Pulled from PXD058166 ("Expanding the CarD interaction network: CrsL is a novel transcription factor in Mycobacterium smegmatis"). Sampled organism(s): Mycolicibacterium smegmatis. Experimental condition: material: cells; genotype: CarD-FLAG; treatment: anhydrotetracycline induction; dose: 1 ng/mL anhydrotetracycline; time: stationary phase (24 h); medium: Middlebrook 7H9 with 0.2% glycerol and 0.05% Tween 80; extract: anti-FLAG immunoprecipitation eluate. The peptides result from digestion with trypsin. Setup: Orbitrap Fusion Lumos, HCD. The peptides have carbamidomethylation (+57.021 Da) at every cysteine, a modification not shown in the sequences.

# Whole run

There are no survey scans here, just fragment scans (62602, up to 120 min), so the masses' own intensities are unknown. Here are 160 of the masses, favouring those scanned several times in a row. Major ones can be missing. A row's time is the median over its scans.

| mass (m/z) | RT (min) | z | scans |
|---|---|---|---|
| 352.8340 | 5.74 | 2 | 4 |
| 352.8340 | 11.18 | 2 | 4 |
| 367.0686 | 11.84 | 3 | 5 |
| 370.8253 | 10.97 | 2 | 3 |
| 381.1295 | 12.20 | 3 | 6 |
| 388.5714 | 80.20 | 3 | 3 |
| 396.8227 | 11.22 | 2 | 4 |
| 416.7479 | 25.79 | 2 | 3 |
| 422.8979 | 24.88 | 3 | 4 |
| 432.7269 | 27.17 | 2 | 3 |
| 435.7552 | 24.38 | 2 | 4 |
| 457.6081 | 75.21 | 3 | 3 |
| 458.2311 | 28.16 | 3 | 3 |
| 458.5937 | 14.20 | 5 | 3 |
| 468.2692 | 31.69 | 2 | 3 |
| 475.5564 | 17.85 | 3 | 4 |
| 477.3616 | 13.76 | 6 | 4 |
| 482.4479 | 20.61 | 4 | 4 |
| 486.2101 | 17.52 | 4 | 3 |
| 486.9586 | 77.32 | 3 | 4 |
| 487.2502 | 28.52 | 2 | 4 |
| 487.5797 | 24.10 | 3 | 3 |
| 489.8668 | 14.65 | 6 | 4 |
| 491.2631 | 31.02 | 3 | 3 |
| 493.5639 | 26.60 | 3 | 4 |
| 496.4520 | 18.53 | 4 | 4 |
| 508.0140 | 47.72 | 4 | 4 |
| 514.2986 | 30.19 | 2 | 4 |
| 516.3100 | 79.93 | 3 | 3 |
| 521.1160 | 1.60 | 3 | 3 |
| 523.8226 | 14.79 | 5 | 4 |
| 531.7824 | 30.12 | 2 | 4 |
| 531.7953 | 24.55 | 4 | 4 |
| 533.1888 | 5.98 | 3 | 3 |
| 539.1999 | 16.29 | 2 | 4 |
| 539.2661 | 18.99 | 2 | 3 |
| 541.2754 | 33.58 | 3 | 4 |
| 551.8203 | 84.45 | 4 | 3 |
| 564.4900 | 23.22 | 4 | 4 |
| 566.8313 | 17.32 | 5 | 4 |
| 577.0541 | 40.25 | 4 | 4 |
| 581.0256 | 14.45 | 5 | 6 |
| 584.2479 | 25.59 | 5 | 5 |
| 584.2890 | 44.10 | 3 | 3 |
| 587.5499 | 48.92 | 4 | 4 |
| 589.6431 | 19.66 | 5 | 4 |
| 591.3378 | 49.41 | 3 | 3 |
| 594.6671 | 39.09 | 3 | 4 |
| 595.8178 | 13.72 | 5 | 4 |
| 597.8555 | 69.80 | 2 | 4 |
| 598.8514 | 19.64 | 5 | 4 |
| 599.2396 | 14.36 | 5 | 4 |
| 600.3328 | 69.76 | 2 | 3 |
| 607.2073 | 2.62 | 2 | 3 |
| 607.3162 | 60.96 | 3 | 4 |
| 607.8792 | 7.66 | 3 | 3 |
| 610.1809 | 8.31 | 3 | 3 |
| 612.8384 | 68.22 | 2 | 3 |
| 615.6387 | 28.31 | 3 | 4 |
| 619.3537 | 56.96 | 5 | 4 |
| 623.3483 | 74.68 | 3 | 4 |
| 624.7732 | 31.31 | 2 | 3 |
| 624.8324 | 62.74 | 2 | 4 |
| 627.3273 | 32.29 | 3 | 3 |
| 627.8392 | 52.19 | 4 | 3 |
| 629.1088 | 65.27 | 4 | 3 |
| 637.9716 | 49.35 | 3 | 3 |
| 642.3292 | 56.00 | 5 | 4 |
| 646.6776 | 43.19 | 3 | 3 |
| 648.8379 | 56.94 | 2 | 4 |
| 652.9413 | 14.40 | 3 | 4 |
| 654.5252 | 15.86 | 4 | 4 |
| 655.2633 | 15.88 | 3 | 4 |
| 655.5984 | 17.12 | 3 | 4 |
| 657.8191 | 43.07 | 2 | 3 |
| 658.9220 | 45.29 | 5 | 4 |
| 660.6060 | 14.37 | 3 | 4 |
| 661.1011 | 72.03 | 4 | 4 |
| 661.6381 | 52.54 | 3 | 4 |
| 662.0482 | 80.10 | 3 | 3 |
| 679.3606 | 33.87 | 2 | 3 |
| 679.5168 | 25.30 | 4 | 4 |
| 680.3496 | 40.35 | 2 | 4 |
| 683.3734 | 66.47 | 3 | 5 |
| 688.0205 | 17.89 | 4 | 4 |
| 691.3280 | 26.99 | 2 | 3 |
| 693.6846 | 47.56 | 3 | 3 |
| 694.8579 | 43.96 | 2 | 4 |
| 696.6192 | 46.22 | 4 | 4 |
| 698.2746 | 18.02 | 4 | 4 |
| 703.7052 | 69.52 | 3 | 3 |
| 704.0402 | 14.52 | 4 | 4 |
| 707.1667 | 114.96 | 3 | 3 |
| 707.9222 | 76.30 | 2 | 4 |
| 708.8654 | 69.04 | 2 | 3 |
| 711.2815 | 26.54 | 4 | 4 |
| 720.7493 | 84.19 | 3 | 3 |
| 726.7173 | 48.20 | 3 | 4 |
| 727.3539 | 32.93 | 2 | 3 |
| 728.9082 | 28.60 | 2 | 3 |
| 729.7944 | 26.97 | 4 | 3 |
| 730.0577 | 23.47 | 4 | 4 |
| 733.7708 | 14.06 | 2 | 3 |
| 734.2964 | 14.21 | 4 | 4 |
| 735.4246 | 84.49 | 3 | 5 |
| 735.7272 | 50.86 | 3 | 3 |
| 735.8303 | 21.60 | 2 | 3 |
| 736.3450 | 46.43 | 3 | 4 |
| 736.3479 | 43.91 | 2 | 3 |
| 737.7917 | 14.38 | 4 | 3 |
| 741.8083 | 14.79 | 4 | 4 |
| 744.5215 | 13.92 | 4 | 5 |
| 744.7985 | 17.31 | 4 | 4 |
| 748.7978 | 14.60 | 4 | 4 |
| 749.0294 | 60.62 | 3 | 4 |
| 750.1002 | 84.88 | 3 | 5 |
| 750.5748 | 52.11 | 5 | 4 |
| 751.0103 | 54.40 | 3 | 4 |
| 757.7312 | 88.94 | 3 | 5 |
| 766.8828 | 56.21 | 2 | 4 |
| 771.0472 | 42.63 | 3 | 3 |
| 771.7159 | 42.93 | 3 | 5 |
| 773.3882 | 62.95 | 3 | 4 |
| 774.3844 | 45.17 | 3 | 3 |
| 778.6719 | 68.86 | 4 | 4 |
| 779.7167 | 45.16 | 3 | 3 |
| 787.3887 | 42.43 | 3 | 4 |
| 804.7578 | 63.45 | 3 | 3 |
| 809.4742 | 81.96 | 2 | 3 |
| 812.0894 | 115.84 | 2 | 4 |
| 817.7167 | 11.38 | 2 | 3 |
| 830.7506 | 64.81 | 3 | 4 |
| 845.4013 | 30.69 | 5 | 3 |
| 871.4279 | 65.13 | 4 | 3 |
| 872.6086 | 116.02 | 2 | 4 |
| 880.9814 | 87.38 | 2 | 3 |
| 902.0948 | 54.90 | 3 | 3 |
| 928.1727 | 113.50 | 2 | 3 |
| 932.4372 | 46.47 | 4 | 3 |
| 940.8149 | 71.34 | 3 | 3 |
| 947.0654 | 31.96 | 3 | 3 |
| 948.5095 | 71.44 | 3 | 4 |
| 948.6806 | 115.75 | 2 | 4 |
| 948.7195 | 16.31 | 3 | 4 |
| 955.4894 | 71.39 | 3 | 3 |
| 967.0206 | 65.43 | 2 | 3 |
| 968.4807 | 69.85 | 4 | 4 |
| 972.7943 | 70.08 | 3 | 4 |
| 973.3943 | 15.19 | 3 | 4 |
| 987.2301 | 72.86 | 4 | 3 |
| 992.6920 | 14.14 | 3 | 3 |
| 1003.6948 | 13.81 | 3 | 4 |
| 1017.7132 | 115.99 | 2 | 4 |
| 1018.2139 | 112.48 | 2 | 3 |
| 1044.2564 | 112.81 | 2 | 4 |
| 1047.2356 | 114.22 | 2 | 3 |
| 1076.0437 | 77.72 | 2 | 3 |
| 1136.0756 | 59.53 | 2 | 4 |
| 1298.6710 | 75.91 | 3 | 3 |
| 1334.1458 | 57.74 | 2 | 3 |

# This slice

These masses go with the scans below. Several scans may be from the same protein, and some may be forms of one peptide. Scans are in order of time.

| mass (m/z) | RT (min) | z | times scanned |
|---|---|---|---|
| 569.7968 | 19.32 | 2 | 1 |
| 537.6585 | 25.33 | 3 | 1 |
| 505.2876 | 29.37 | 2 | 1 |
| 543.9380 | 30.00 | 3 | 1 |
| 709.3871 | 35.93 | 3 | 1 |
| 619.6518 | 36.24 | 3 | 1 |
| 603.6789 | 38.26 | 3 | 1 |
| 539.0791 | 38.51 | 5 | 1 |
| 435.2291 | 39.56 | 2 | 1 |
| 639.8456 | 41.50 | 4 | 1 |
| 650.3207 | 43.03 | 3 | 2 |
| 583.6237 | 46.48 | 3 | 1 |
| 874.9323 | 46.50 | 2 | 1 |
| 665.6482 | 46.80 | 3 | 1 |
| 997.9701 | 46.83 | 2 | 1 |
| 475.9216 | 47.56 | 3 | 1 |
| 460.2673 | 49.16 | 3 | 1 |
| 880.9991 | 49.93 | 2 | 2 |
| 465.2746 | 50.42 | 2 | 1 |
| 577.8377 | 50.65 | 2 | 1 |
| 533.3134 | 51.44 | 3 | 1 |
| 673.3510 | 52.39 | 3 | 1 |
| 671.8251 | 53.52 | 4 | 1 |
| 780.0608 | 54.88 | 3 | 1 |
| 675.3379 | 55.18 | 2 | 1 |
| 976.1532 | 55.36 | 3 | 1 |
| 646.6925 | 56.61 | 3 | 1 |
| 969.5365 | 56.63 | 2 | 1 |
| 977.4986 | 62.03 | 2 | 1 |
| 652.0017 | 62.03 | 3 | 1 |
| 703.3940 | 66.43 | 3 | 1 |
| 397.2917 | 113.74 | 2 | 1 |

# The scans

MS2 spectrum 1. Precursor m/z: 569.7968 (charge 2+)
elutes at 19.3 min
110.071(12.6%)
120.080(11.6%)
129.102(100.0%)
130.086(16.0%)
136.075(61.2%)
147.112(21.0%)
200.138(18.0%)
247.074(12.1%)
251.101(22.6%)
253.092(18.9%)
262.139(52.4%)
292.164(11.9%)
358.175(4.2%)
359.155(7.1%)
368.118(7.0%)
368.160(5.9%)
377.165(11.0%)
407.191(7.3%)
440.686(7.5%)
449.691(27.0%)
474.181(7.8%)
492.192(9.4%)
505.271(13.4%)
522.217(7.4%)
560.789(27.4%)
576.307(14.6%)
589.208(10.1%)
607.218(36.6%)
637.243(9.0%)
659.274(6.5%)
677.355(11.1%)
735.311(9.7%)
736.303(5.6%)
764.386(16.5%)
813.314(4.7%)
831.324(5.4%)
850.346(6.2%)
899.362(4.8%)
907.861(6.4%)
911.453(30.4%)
Shortlist:
  QVFSTAGATTR (prob. 95%)
Protein: Acyl-CoA dehydrogenase (fadE24, I7FZC5)
Peak annotations: 120.080 imm(F), 200.138 a_2, 358.175 b_3-NH3, 407.191 internal FSTA, 505.271 y_5, 560.789 parent-H2O²⁺, 576.307 y_6, 677.355 y_7, 764.386 y_8, 911.453 y_9

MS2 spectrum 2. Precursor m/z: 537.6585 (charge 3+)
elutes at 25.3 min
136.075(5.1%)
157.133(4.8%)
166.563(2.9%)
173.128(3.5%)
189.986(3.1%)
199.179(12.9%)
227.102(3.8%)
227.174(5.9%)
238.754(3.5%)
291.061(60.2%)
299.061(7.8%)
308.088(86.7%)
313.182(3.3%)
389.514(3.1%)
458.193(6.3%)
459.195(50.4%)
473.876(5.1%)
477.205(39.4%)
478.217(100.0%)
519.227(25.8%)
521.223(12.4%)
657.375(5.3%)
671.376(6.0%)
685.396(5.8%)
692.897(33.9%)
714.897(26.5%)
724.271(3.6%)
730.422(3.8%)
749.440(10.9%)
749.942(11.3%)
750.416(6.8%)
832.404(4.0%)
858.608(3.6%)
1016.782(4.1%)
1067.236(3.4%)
Shortlist:
  LLATAVAASKAAGTPLR (prob. 70%)
Protein: Universal stress protein family protein (MSMEG_1624, A0QSW3), if the peptide is right
Peak annotations: 199.179 a_2, 227.174 b_2, 657.375 y_14²⁺, 685.396 y_7, 692.897 y_15²⁺, 749.440 y_16²⁺, 749.942 y_16²⁺ 13C

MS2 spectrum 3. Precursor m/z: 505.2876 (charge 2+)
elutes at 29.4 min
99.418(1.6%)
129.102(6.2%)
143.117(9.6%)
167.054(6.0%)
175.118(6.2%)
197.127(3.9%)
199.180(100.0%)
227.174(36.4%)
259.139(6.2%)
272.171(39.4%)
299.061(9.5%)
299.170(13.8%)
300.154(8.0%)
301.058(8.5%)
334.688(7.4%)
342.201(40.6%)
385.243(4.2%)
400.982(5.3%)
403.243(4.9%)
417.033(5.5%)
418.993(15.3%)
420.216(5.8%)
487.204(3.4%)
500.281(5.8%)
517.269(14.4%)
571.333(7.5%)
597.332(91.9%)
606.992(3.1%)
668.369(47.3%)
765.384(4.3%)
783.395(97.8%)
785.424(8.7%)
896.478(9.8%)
Shortlist:
  LLDAPVEPR (prob. 99%)
Protein: Tuberculin related peptide (MSMEG_0834, A0QQQ0)
Peak annotations: 175.118 y_1, 197.127 internal PV, 199.180 a_2, 227.174 b_2, 272.171 y_2, 299.170 y_5²⁺, 300.154 internal LDA, 334.688 y_6²⁺, 342.201 b_3, 500.281 y_4, 597.332 y_5, 668.369 y_6, 765.384 y_7-H2O, 783.395 y_7, 896.478 y_8
Likely interfering peptide: RVFPAVDVNPSGTR, charge 3, m/z 505.61; its peaks: 403.243 b_3, 420.216 y_4, 517.269 y_5, 571.333 b_5, 785.424 b_7

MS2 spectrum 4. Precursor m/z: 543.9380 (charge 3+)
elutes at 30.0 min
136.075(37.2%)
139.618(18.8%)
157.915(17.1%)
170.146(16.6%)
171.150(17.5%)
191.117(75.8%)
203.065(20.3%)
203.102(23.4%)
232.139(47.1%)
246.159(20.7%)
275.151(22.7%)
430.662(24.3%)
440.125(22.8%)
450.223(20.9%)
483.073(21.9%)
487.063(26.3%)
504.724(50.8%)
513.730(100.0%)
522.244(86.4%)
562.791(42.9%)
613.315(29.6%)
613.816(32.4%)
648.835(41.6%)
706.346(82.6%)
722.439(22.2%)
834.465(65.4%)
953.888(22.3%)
Shortlist:
  AFDATELGRAPGPDGR (prob. 90%)
Protein: Glyoxalase/bleomycin resistance protein/dioxygenase (MSMEI_5530, I7FL00)
Peak annotations: 191.117 a_2, 232.139 y_2, 562.791 y_11²⁺, 613.315 y_12²⁺, 613.816 y_12²⁺ 13C, 648.835 y_13²⁺, 706.346 y_14²⁺

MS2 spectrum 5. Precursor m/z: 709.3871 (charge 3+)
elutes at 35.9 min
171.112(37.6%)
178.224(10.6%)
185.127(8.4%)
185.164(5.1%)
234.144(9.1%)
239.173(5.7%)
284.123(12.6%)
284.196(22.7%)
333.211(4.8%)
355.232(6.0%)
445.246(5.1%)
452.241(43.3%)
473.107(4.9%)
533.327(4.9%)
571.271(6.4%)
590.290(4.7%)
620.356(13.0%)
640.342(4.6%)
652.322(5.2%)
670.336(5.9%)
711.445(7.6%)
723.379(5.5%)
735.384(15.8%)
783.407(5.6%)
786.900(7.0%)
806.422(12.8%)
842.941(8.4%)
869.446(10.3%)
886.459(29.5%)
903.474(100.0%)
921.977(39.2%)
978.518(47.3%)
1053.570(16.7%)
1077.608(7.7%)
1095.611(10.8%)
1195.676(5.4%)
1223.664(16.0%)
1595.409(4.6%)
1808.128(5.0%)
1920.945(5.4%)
Shortlist:
  AVLASLRPDATQPADSSLVSK (prob. 99%)
Protein: LytR/CpsA/Psr regulator C-terminal domain-containing protein (MSMEI_2693, I7G7C8)
Peak annotations: 171.112 b_2, 185.127 internal LA, 234.144 y_2, 284.123 internal PDA, 284.196 b_3, 333.211 y_3, 355.232 b_4, 452.241 y_9²⁺, 533.327 y_5, 571.271 internal PADSSL, 620.356 y_6, 711.445 b_7, 735.384 y_7, 806.422 y_8, 842.941 y_16²⁺, 886.459 y_17²⁺, 903.474 y_9, 921.977 y_18²⁺, 978.518 y_19²⁺, 1077.608 b_11-H2O, 1095.611 b_11, 1195.676 a_12, 1223.664 b_12

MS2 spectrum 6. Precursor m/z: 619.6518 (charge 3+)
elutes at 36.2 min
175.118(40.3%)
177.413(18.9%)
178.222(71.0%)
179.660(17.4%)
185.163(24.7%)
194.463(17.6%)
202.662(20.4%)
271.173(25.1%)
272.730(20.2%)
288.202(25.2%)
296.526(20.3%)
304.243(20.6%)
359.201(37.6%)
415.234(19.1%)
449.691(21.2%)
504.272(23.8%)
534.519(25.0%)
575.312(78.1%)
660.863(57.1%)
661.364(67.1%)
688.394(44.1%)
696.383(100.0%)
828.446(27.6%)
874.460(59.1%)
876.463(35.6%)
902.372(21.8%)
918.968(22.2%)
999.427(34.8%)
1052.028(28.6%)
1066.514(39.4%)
Shortlist:
  VLNASGQGGQAGEIASELR (prob. 90%)
Protein: LytR/CpsA/Psr regulator C-terminal domain-containing protein (MSMEI_2693, I7G7C8)
Peak annotations: 175.118 y_1, 185.163 a_2, 271.173 y_2-NH3, 288.202 y_2, 504.272 y_4, 575.312 y_5, 688.394 y_6, 874.460 y_8

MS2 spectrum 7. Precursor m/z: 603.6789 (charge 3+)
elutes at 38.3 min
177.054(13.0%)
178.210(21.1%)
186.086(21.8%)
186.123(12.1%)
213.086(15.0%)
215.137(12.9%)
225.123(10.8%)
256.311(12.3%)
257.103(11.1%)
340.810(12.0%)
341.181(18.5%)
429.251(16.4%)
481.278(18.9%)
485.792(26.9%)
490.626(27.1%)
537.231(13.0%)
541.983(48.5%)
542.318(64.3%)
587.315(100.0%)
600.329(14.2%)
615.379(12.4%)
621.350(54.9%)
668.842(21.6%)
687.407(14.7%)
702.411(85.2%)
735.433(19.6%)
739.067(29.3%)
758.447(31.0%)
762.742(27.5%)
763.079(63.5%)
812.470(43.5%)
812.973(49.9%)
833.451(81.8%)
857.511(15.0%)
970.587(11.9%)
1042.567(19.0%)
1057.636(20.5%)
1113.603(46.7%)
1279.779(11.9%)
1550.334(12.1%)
Shortlist:
  ANPGPTTISLVAGVRVEK (prob. 90%)
Protein: Hydrolase (MSMEG_0806, A0QQM2)
Peak annotations: 186.086 b_2, 541.983 y_16³⁺, 542.318 y_16³⁺ 13C, 687.407 y_6, 735.433 y_14²⁺, 758.447 y_7, 812.470 y_16²⁺, 812.973 y_16²⁺ 13C, 857.511 y_8, 970.587 y_9, 1057.636 y_10

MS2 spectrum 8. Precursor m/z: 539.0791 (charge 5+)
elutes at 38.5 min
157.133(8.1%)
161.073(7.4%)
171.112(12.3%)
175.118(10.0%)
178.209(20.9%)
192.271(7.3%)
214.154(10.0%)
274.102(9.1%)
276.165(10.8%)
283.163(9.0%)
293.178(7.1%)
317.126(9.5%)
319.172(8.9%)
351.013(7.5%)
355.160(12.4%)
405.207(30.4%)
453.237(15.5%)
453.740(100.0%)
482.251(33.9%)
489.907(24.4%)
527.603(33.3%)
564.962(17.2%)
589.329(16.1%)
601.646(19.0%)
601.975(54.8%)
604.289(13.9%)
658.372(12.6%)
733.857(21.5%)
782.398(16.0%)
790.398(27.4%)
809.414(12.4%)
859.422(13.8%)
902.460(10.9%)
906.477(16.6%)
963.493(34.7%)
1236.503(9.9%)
Shortlist:
  GMQIGLDGVQLLGGHGYTKEHPVER (prob. 90%)
Protein: Acyl-CoA dehydrogenase (fadE24, I7FZC5)
Peak annotations: 161.073 a_2, 175.118 y_1, 317.126 b_3, 319.172 y_5²⁺, 564.962 y_15³⁺, 733.857 y_13²⁺, 790.398 y_14²⁺, 902.460 y_16-NH3²⁺, 963.493 b_19²⁺

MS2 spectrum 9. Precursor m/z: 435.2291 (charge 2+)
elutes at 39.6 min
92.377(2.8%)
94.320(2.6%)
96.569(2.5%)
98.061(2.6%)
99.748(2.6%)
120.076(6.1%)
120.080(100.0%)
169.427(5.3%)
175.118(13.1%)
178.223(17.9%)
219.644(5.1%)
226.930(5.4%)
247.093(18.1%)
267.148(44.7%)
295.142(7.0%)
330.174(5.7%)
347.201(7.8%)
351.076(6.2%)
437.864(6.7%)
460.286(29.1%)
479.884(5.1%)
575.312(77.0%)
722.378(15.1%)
Shortlist:
  FFDITAR (prob. 99%)
Protein: Xanthine/uracil/vitamin C permease (MSMEI_0549, I7F607)
Peak annotations: 120.080 imm(F), 175.118 y_1, 267.148 a_2, 295.142 b_2, 330.174 y_3-NH3, 347.201 y_3, 460.286 y_4, 575.312 y_5, 722.378 y_6

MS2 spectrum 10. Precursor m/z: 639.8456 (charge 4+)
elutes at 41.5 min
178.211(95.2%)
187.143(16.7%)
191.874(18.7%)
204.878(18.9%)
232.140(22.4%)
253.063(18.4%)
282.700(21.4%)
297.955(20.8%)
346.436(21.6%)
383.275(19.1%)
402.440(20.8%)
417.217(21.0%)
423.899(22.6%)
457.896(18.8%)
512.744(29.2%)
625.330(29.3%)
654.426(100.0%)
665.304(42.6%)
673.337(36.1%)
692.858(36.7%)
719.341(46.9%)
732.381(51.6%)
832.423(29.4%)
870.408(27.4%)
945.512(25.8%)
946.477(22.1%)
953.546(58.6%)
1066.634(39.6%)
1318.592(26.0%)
Shortlist:
  KLGADKGMQIGLDGVQLLGGHGYTK (prob. 60%)
Protein: Acyl-CoA dehydrogenase (fadE24, I7FZC5), if the peptide is right
Peak annotations: 692.858 b_14²⁺, 719.341 y_7, 832.423 y_8, 945.512 y_9

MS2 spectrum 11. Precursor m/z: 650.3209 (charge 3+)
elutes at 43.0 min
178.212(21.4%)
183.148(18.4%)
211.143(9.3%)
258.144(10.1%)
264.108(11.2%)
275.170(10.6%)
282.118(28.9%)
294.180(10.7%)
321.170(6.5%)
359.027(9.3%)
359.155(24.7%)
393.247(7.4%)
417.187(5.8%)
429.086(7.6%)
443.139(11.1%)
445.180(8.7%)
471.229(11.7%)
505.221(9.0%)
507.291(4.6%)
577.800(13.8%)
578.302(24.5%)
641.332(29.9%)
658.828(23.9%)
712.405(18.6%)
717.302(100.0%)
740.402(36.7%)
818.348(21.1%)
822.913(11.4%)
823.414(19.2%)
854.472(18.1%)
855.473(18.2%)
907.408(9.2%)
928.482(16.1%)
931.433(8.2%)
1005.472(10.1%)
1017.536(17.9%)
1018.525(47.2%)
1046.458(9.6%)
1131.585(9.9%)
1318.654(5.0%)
Shortlist:
  LKASGADLFDLTPDDDQK (prob. 90%)
Protein: Acyl-CoA dehydrogenase (fadE24, I7FZC5)
Peak annotations: 258.144 y_2-NH3, 275.170 y_2, 359.155 y_6²⁺, 443.139 internal PDDD, 505.221 y_4, 717.302 y_6, 818.348 y_7, 931.433 y_8, 1046.458 y_9

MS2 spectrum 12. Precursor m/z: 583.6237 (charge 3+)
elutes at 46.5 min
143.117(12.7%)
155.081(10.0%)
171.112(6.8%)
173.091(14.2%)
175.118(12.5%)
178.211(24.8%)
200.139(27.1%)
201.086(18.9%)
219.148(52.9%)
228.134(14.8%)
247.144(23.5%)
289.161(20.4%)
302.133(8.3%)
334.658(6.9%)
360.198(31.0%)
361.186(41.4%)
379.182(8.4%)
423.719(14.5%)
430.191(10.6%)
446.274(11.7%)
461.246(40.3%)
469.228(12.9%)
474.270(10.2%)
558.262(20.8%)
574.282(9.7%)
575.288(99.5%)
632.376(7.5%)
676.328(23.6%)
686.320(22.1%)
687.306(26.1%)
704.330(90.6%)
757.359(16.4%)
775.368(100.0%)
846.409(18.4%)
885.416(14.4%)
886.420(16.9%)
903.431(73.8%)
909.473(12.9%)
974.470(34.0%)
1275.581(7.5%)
Shortlist:
  VFNISDVAGAAENTANR (prob. 99%)
Protein: Tuberculin related peptide (MSMEG_0834, A0QQQ0)
Peak annotations: 143.117 internal VA-CO, 155.081 internal TA-H2O, 171.112 internal VA, 173.091 internal TA, 175.118 y_1, 200.139 internal NI-CO, 201.086 internal AE, 219.148 a_2, 228.134 internal NI, 247.144 b_2, 289.161 y_2, 302.133 internal SDV, 360.198 y_3, 361.186 b_3, 379.182 y_7-H2O²⁺, 430.191 internal NISD, 446.274 a_4, 461.246 y_4, 474.270 b_4, 558.262 y_5-NH3, 575.288 y_5, 676.328 b_6, 686.320 y_6-H2O, 687.306 y_6-NH3, 704.330 y_6, 757.359 y_7-H2O, 775.368 y_7, 846.409 y_8, 885.416 y_9-H2O, 886.420 b_9-NH3, 903.431 y_9, 974.470 y_10, 1275.581 y_13

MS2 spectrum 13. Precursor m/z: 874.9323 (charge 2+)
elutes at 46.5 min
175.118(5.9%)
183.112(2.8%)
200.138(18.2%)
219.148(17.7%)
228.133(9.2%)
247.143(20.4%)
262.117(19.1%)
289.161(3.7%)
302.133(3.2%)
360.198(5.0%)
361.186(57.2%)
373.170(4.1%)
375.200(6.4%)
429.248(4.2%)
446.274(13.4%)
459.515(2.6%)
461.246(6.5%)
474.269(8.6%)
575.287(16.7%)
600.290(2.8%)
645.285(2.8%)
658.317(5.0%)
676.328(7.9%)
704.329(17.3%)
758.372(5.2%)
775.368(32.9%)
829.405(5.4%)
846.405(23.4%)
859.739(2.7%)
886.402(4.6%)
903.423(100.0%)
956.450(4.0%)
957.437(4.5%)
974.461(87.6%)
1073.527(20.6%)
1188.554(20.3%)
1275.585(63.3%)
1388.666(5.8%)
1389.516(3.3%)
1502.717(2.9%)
Same neutral mass as scan 12, at another charge and at about the same time. Recurring here: that scan's y_4, y_5, y_6, y_7, y_8, y_9, y_10 and y_13.
Shortlist:
  VFNISDVAGAAENTANR (prob. 99%)
Protein: Tuberculin related peptide (MSMEG_0834, A0QQQ0)
Peak annotations: 175.118 y_1, 200.138 internal NI-CO, 219.148 a_2, 228.133 internal NI, 247.143 b_2, 262.117 internal FN, 289.161 y_2, 302.133 internal SDV, 360.198 y_3, 361.186 b_3, 373.170 internal SDVA, 375.200 internal FNI, 446.274 a_4, 461.246 y_4, 474.269 b_4, 575.287 y_5, 658.317 b_6-H2O, 676.328 b_6, 704.329 y_6, 758.372 b_7-NH3, 775.368 y_7, 829.405 b_8-NH3, 846.405 y_8, 886.402 y_9-NH3, 903.423 y_9, 956.450 y_10-H2O, 957.437 y_10-NH3, 974.461 y_10, 1073.527 y_11, 1188.554 y_12, 1275.585 y_13, 1388.666 y_14, 1502.717 y_15

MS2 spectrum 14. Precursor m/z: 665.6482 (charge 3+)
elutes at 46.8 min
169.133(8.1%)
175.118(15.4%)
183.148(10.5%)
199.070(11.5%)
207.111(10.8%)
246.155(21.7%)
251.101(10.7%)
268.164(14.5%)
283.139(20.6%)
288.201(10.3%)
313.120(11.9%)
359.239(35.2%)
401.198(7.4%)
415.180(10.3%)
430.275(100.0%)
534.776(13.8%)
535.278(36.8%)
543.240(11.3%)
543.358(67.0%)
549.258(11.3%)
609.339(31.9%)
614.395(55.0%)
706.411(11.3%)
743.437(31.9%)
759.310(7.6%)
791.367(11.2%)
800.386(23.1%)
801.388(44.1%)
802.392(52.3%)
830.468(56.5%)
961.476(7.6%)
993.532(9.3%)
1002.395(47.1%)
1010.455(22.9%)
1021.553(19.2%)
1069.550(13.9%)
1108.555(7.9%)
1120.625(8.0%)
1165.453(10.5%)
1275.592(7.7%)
Shortlist:
  LGEDGATDQDYSEAIALAR (prob. 99%)
Protein: Acyl-CoA dehydrogenase (fadE24, I7FZC5)
Peak annotations: 175.118 y_1, 246.155 y_2, 251.101 internal YS, 359.239 y_3, 401.198 internal SEAI, 415.180 b_4, 430.275 y_4, 543.240 b_6, 543.358 y_5, 614.395 y_6, 743.437 y_7, 759.310 b_8, 830.468 y_8, 993.532 y_9, 1002.395 b_10, 1108.555 y_10, 1165.453 b_11

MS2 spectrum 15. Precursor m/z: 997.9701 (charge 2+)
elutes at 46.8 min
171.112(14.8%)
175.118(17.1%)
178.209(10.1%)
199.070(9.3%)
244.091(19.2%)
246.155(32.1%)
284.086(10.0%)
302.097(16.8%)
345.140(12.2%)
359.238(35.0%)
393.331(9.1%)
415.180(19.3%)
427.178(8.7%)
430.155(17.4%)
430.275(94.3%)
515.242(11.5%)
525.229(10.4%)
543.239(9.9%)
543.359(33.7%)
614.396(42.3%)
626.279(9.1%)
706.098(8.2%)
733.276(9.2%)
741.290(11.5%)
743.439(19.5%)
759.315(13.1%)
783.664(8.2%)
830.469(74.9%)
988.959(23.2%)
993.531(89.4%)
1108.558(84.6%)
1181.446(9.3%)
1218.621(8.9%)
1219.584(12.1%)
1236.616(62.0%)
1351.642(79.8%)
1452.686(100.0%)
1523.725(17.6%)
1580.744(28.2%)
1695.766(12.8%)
Same neutral mass as scan 14, in a different charge state and at about the same time. Recurring here: scan 14's y_3, y_4, y_5, y_6, y_7, y_8, y_9 and y_10.
Shortlist:
  LGEDGATDQDYSEAIALAR (prob. 99%)
Protein: Acyl-CoA dehydrogenase (fadE24, I7FZC5)
Peak annotations: 171.112 b_2, 175.118 y_1, 244.091 internal DQ, 246.155 y_2, 284.086 internal GED-H2O, 302.097 internal GED, 345.140 internal TDQ, 359.238 y_3, 415.180 b_4, 430.275 y_4, 515.242 a_6, 525.229 b_6-H2O, 543.239 b_6, 543.359 y_5, 614.396 y_6, 626.279 b_7-H2O, 743.439 y_7, 759.315 b_8, 830.469 y_8, 988.959 parent-H2O²⁺, 993.531 y_9, 1108.558 y_10, 1219.584 y_11-NH3, 1236.616 y_11, 1351.642 y_12, 1452.686 y_13, 1523.725 y_14, 1580.744 y_15, 1695.766 y_16

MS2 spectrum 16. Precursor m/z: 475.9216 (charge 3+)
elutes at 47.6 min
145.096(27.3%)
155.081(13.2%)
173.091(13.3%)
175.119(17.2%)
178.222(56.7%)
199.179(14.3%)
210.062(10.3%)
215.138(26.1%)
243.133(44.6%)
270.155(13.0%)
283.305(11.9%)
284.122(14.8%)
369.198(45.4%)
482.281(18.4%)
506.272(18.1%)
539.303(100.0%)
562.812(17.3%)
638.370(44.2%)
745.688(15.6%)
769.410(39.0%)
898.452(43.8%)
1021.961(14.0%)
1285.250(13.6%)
Shortlist:
  ATELLEMVGLGHR (prob. 99%)
Protein: ABC transporter related protein (MSMEI_2465, I7FJL6)
Peak annotations: 145.096 a_2, 155.081 b_2-H2O, 173.091 b_2, 175.119 y_1, 215.138 internal EL-CO, 243.133 internal EL, 270.155 y_5²⁺, 284.122 b_3-H2O, 369.198 y_3, 482.281 y_4, 506.272 y_9²⁺, 539.303 y_5, 562.812 y_10²⁺, 638.370 y_6, 769.410 y_7, 898.452 y_8

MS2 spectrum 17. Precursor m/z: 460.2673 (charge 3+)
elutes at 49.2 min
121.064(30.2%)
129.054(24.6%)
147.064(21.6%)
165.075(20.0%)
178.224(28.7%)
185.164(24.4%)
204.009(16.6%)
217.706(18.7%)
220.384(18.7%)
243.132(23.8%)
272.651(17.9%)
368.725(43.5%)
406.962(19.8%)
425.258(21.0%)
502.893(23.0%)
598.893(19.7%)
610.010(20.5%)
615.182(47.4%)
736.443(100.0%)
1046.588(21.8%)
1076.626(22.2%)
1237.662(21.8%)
Shortlist:
  GMLEVLPLTHIR (prob. 60%)
Protein: Protein PhoH2 (phoH2, A0R2V5), if the peptide is right
Peak annotations: 368.725 y_6²⁺, 425.258 y_3, 736.443 y_6

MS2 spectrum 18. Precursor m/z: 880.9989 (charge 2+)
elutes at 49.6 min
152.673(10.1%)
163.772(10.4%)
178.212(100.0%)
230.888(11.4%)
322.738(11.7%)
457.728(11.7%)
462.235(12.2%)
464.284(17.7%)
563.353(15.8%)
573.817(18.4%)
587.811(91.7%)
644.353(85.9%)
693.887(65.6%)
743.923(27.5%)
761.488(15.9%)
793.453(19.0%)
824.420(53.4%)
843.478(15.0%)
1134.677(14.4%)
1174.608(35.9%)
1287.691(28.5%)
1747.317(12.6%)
Shortlist:
  RPELAEQPPGVIVVVTG (prob. 90%)
Protein: Tuberculin related peptide (MSMEG_0834, A0QQQ0)
Peak annotations: 464.284 internal PPGVI, 563.353 internal PPGVIV, 587.811 b_11²⁺, 644.353 b_12²⁺, 693.887 b_13²⁺, 824.420 b_7, 843.478 b_16²⁺, 1174.608 b_11, 1287.691 b_12

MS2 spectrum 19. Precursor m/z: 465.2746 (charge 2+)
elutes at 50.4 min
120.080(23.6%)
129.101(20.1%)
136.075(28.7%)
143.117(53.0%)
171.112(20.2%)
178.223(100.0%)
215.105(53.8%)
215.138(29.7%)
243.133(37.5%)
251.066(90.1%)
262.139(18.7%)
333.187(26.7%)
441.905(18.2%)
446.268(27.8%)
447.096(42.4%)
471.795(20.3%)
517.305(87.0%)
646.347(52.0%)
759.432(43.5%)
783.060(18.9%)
Shortlist:
  GILEALTGR (prob. 99%)
Protein: Monoxygenase (MSMEG_4082, A0QZM6)
Peak annotations: 143.117 a_2, 171.112 b_2, 333.187 y_3, 446.268 y_4, 517.305 y_5, 646.347 y_6, 759.432 y_7

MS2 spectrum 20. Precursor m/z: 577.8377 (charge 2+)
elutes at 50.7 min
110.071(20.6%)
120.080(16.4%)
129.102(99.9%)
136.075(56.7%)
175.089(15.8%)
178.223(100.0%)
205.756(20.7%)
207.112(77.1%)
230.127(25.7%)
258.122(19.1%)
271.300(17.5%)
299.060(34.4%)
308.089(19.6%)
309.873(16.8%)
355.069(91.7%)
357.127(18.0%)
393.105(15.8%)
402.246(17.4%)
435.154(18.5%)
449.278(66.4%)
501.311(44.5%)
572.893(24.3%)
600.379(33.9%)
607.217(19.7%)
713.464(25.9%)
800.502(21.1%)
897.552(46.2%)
Shortlist:
  WAPSIVVGLGR (prob. 99%)
Protein: Propionyl-CoA carboxylase beta chain (MSMEG_4329, A0R0B6)
Peak annotations: 230.127 a_2, 258.122 b_2, 402.246 y_4, 449.278 y_9²⁺, 501.311 y_5, 600.379 y_6, 713.464 y_7, 800.502 y_8, 897.552 y_9

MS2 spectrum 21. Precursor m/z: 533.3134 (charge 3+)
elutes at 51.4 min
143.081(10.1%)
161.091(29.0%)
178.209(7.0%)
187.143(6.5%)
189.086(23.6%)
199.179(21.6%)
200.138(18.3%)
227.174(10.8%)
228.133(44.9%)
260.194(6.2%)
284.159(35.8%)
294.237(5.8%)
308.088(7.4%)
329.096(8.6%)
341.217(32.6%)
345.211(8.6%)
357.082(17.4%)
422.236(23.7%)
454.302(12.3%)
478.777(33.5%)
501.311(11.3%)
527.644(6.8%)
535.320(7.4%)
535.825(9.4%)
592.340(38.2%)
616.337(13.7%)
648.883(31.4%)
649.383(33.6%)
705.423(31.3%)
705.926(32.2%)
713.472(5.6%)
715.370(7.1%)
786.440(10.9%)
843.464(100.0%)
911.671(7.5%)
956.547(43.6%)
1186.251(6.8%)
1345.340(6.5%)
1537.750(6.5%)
Shortlist:
  STLLNIIGGLDRPTK (prob. 99%)
Protein: ABC transporter related protein (MSMEI_2465, I7FJL6)
Peak annotations: 161.091 a_2, 189.086 b_2, 199.179 internal LL-CO, 200.138 internal LN-CO, 227.174 internal LL, 228.133 internal LN, 284.159 b_3-H2O, 341.217 internal LLN, 345.211 y_3, 422.236 y_8²⁺, 454.302 internal LLNI, 478.777 y_9²⁺, 501.311 y_4, 535.320 y_10²⁺, 535.825 y_10²⁺ 13C, 592.340 y_11²⁺, 616.337 y_5, 648.883 y_12²⁺, 649.383 y_12²⁺ 13C, 705.423 y_13²⁺, 705.926 y_13²⁺ 13C, 786.440 y_7, 843.464 y_8, 956.547 y_9

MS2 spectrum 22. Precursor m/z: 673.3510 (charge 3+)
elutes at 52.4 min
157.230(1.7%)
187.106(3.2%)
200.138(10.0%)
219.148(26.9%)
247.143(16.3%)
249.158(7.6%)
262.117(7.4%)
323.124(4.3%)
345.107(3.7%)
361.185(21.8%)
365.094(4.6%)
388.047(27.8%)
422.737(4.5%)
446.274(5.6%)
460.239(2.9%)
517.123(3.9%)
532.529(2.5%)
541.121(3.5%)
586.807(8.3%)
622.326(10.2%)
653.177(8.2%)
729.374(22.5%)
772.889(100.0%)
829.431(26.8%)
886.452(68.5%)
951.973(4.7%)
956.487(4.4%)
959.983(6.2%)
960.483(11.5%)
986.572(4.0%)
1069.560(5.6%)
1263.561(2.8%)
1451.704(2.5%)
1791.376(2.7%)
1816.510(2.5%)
Shortlist:
  VFNISDVAGAAENTANRLR (prob. 90%)
Protein: Tuberculin related peptide (MSMEG_0834, A0QQQ0)
Peak annotations: 219.148 a_2, 247.143 b_2, 262.117 internal FN, 361.185 b_3, 422.737 y_7²⁺, 586.807 y_11²⁺, 622.326 y_12²⁺, 729.374 y_14²⁺, 772.889 y_15²⁺, 829.431 y_16²⁺, 886.452 y_17²⁺, 956.487 b_10-H2O, 959.983 y_18²⁺, 960.483 y_18²⁺ 13C

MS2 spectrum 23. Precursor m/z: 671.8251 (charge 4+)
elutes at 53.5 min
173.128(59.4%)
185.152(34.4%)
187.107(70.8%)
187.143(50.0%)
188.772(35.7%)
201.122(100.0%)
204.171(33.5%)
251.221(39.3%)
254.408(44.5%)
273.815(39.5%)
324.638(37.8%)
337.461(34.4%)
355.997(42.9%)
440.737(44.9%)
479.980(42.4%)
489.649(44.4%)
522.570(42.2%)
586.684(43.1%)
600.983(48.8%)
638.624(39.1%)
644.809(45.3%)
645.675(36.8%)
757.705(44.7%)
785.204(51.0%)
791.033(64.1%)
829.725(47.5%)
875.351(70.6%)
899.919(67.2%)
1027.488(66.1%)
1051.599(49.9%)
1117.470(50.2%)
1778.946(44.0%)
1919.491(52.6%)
Shortlist:
  VTIDAMMGHLEKLQEIADNNDGNR (prob. 60%)
Protein: Hydrolase (MSMEG_0806, A0QQM2), if the peptide is right
Peak annotations: 173.128 a_2, 201.122 b_2, 791.033 y_21³⁺, 875.351 y_8, 1027.488 y_18²⁺, 1117.470 y_10

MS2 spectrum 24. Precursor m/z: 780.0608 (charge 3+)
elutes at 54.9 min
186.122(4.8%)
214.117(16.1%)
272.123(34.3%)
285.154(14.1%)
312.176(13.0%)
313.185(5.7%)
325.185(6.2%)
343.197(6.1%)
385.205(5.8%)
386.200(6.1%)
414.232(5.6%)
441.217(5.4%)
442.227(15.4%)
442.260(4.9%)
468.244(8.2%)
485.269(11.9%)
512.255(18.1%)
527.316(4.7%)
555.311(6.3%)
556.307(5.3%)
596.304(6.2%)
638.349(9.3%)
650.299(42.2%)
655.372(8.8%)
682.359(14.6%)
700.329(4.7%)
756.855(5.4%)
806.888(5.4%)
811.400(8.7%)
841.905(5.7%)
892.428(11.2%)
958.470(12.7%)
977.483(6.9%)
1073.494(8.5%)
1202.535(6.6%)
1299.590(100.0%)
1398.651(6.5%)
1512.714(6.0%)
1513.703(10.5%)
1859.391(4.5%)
Shortlist:
  AAELGITAVNVPEDFEGIAEHR (prob. 99%)
Protein: Acyl-CoA dehydrogenase (fadE24, I7FZC5)
Peak annotations: 186.122 internal VN-CO, 214.117 internal VN, 272.123 b_3, 285.154 internal AVN, 312.176 y_2, 313.185 internal VNV, 343.197 internal GITA, 385.205 b_4, 386.200 internal TAVN, 414.232 a_5, 441.217 y_3, 442.227 b_5, 512.255 y_4, 527.316 a_6, 555.311 b_6, 638.349 b_7-H2O, 650.299 y_11²⁺, 682.359 y_6, 756.855 y_13²⁺, 811.400 y_7, 841.905 y_15²⁺, 892.428 y_16²⁺, 958.470 y_8, 977.483 y_18²⁺, 1073.494 y_9, 1202.535 y_10, 1299.590 y_11, 1398.651 y_12

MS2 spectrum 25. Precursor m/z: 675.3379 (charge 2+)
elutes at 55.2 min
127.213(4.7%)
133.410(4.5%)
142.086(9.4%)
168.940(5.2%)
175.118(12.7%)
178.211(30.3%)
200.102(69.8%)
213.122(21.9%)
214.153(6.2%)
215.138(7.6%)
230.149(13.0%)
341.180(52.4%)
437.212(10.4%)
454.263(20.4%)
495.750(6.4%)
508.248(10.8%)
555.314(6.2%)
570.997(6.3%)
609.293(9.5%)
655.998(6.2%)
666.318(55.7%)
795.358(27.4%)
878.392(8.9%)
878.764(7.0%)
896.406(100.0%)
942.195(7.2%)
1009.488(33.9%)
Shortlist:
  [+42.0106]-VAQITEGTAFDR (prob. 99%)
Protein: LytR/CpsA/Psr regulator C-terminal domain-containing protein (MSMEI_2693, I7G7C8)
Peak annotations: 142.086 b_1, 175.118 y_1, 200.102 internal AQ, 213.122 b_2, 215.138 internal IT, 341.180 b_3, 437.212 y_3, 454.263 b_4, 508.248 y_4, 555.314 b_5, 609.293 y_5, 666.318 y_6, 795.358 y_7, 878.392 y_8-H2O, 896.406 y_8, 1009.488 y_9

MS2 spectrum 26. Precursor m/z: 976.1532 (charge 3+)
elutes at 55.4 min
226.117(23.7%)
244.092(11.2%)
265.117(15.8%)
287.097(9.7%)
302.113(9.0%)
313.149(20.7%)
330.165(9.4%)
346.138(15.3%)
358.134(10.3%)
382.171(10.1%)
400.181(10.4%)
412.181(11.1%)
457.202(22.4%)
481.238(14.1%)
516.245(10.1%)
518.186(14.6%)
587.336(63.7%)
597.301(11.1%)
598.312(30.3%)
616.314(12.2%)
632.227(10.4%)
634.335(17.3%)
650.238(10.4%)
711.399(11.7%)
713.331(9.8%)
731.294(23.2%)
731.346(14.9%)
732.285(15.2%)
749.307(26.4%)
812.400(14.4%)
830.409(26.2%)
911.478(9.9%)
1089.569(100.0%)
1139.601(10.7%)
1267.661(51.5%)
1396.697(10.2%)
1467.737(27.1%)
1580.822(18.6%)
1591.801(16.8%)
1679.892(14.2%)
Shortlist:
  EYAGDNVPQSSVVIAEPHALFDPTELK (prob. 90%)
Protein: Acyl-CoA dehydrogenase (fadE24, I7FZC5)
Peak annotations: 226.117 internal PQ, 244.092 internal AGD, 265.117 a_2, 287.097 internal GDN, 313.149 internal PQS, 346.138 b_3-H2O, 358.134 internal AGDN, 400.181 internal PQSS, 518.186 b_5-H2O, 587.336 y_5, 598.312 internal PQSSVV, 632.227 b_6-H2O, 634.335 y_11²⁺, 650.238 b_6, 731.294 b_7-H2O, 732.285 b_7-NH3, 749.307 b_7, 1089.569 y_20²⁺, 1267.661 y_11, 1396.697 y_12, 1467.737 y_13, 1580.822 y_14, 1679.892 y_15

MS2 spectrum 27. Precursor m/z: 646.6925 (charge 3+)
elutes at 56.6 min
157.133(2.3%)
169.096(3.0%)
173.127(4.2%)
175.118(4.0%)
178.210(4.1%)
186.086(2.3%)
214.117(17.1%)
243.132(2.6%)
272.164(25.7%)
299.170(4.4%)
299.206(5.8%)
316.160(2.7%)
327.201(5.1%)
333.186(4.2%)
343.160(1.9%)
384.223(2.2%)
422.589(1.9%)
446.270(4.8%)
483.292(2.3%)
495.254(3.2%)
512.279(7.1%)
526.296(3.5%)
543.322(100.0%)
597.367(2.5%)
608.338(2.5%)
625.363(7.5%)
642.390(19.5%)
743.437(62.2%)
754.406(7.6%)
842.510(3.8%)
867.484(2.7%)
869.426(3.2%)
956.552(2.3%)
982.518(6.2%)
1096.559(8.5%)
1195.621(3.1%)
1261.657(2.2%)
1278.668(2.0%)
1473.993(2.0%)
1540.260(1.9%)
Shortlist:
  AAALGQIELDNVTVPLSAR (prob. 99%)
Protein: Acyl-CoA dehydrogenase (fadE24, I7FZC5)
Peak annotations: 175.118 y_1, 186.086 internal GQ, 214.117 b_3, 243.132 internal IE, 272.164 y_5²⁺, 299.170 internal LGQ, 299.206 a_4, 316.160 y_3-NH3, 327.201 b_4, 333.186 y_3, 343.160 internal LDN, 384.223 b_5, 446.270 y_4, 495.254 b_6-NH3, 512.279 b_6, 526.296 y_5-NH3, 543.322 y_5, 597.367 a_7, 608.338 b_7-NH3, 625.363 b_7, 642.390 y_6, 743.437 y_7, 754.406 b_8, 842.510 y_8, 867.484 b_9, 956.552 y_9, 982.518 b_10, 1096.559 b_11, 1195.621 b_12, 1278.668 b_13-H2O

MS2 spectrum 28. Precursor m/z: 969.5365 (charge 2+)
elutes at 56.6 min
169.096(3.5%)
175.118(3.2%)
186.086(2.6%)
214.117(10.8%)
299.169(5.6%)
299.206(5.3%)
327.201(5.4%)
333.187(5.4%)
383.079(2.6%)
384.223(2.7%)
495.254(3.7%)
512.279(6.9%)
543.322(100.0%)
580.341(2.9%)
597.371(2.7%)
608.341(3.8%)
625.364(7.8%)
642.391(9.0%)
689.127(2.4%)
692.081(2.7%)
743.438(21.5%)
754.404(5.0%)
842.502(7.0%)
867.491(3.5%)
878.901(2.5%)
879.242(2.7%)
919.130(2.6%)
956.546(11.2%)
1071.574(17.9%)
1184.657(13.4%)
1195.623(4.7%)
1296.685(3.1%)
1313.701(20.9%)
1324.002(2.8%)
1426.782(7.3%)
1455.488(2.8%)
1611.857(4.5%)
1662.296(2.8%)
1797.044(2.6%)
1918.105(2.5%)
Same neutral mass as scan 27, at another charge and at about the same time. The peaks in common include that scan's b_12, y_1, y_3, y_5, y_6, y_7, y_8 and y_9.
Shortlist:
  AAALGQIELDNVTVPLSAR (prob. 99%)
Protein: Acyl-CoA dehydrogenase (fadE24, I7FZC5)
Peak annotations: 175.118 y_1, 186.086 internal GQ, 214.117 b_3, 299.169 internal LGQ, 299.206 a_4, 327.201 b_4, 333.187 y_3, 384.223 b_5, 495.254 b_6-NH3, 512.279 b_6, 543.322 y_5, 597.371 a_7, 608.341 b_7-NH3, 625.364 b_7, 642.391 y_6, 743.438 y_7, 754.404 b_8, 842.502 y_8, 867.491 b_9, 956.546 y_9, 1071.574 y_10, 1184.657 y_11, 1195.623 b_12, 1296.685 b_13, 1313.701 y_12, 1426.782 y_13, 1611.857 y_15

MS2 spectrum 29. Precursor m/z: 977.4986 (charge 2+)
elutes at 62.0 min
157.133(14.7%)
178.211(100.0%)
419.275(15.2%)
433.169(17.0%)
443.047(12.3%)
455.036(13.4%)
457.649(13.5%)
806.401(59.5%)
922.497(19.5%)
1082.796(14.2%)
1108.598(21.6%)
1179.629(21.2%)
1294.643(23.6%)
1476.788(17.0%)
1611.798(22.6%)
Shortlist:
  ALGTPGYDASVDYVVSALR (prob. 90%)
Protein: Hydrolase (MSMEG_0806, A0QQM2)
Peak annotations: 157.133 a_2, 433.169 internal PGYD, 806.401 y_15²⁺, 922.497 y_8, 1108.598 y_10, 1179.629 y_11, 1611.798 y_15

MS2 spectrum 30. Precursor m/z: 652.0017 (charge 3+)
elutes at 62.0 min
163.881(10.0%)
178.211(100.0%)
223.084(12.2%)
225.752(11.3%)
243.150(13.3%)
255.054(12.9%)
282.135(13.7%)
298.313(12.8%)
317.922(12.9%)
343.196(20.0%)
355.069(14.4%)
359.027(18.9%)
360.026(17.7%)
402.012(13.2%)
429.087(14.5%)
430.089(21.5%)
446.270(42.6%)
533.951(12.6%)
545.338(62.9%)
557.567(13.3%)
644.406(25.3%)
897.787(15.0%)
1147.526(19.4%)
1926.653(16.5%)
Shortlist:
  ALGTPGYDASVDYVVSALR (prob. 90%)
Protein: Hydrolase (MSMEG_0806, A0QQM2)
Peak annotations: 343.196 b_4, 446.270 y_4, 545.338 y_5, 644.406 y_6, 1147.526 b_12

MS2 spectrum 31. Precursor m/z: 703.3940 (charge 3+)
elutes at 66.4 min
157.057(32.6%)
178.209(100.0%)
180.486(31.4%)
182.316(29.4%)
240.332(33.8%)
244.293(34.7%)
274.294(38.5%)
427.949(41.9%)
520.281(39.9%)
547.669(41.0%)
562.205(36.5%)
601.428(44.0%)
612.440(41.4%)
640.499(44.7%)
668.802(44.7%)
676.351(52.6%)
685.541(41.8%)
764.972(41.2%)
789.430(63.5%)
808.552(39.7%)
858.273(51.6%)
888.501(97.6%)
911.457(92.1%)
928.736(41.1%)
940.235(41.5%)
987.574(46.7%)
Shortlist:
  FAEHEVVVPLVVISELEAK (prob. 90%)
Protein: Protein PhoH2 (phoH2, A0R2V5)
Peak annotations: 676.351 y_6, 789.430 y_7, 888.501 y_8, 911.457 b_8, 987.574 y_9

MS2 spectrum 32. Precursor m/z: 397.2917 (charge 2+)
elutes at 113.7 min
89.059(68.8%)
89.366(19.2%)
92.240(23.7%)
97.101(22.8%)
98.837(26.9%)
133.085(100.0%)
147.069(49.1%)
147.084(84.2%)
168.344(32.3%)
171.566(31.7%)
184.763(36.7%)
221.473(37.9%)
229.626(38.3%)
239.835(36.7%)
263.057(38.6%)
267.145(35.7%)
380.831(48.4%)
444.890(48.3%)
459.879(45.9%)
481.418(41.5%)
Shortlist: unassigned

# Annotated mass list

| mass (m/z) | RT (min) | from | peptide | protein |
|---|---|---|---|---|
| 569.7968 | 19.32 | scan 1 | QVFSTAGATTR | fadE24 |
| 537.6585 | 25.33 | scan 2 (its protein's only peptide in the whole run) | LLATAVAASKAAGTPLR (uncertain) | Universal stress protein family protein (A0QSW3), if the peptide is right (rests on one peptide) |
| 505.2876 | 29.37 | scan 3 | LLDAPVEPR | Tuberculin related peptide (A0QQQ0) |
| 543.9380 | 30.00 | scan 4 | AFDATELGRAPGPDGR | Glyoxalase/bleomycin resistance protein/dioxygenase (I7FL00) |
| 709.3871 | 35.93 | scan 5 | AVLASLRPDATQPADSSLVSK | LytR/CpsA/Psr regulator C-terminal domain-containing protein (I7G7C8) |
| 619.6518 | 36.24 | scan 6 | VLNASGQGGQAGEIASELR | LytR/CpsA/Psr regulator C-terminal domain-containing protein (I7G7C8) |
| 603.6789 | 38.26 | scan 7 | ANPGPTTISLVAGVRVEK | Hydrolase (A0QQM2) |
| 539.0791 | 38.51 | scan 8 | GMQIGLDGVQLLGGHGYTKEHPVER | fadE24 |
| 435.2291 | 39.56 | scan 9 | FFDITAR | Xanthine/uracil/vitamin C permease (I7F607) |
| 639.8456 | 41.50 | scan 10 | KLGADKGMQIGLDGVQLLGGHGYTK (uncertain) | fadE24, if the peptide is right |
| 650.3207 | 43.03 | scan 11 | LKASGADLFDLTPDDDQK | fadE24 |
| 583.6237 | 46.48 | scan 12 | VFNISDVAGAAENTANR | Tuberculin related peptide (A0QQQ0) |
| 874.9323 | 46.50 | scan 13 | VFNISDVAGAAENTANR | Tuberculin related peptide (A0QQQ0) |
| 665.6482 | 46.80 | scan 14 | LGEDGATDQDYSEAIALAR | fadE24 |
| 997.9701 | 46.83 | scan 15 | LGEDGATDQDYSEAIALAR | fadE24 |
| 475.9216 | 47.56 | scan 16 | ATELLEMVGLGHR | ABC transporter related protein (I7FJL6) |
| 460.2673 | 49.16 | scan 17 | GMLEVLPLTHIR (uncertain) | phoH2, if the peptide is right |
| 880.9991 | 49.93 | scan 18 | RPELAEQPPGVIVVVTG | Tuberculin related peptide (A0QQQ0) |
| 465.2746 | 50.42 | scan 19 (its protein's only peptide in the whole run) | GILEALTGR | Monoxygenase (A0QZM6) (rests on one peptide) |
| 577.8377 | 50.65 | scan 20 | WAPSIVVGLGR | Propionyl-CoA carboxylase beta chain (A0R0B6) |
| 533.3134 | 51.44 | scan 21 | STLLNIIGGLDRPTK | ABC transporter related protein (I7FJL6) |
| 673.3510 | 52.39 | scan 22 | VFNISDVAGAAENTANRLR | Tuberculin related peptide (A0QQQ0) |
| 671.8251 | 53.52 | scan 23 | VTIDAMMGHLEKLQEIADNNDGNR (uncertain) | Hydrolase (A0QQM2), if the peptide is right |
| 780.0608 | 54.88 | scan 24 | AAELGITAVNVPEDFEGIAEHR | fadE24 |
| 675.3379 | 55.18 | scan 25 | [+42.0106]-VAQITEGTAFDR | LytR/CpsA/Psr regulator C-terminal domain-containing protein (I7G7C8) |
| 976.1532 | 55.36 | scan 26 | EYAGDNVPQSSVVIAEPHALFDPTELK | fadE24 |
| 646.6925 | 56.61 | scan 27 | AAALGQIELDNVTVPLSAR | fadE24 |
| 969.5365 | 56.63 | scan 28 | AAALGQIELDNVTVPLSAR | fadE24 |
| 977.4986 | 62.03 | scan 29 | ALGTPGYDASVDYVVSALR | Hydrolase (A0QQM2) |
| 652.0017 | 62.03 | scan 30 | ALGTPGYDASVDYVVSALR | Hydrolase (A0QQM2) |
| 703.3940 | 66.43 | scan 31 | FAEHEVVVPLVVISELEAK | phoH2 |
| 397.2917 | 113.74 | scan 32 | unassigned | - |

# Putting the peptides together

- Scans 1, 8, 11, 14, 15, 24, 26, 27 and 28: 7 peptides of Acyl-CoA dehydrogenase (fadE24, I7FZC5). These scans cover residues 69-79, 94-111, 146-167, 215-241, 303-340 and 424-448 of its 465 residues. Scan 10 may belong here too.
- Scans 3, 12, 13, 18 and 22: 4 peptides of Tuberculin related peptide (MSMEG_0834, A0QQQ0). These scans cover residues 75-93 and 133-158 of its 158 residues.
- Scans 5, 6 and 25: 3 peptides of LytR/CpsA/Psr regulator C-terminal domain-containing protein (MSMEI_2693, I7G7C8). These scans cover residues 2-13, 95-113 and 190-210 of its 216 residues.
- Scans 7, 29 and 30: 2 peptides of Hydrolase (MSMEG_0806, A0QQM2). These scans cover residues 82-100 and 236-253 of its 503 residues. Scan 23 may belong here too.
- Scans 16 and 21: 2 peptides of ABC transporter related protein (MSMEI_2465, I7FJL6). These scans cover residues 64-78 and 141-153 of its 240 residues.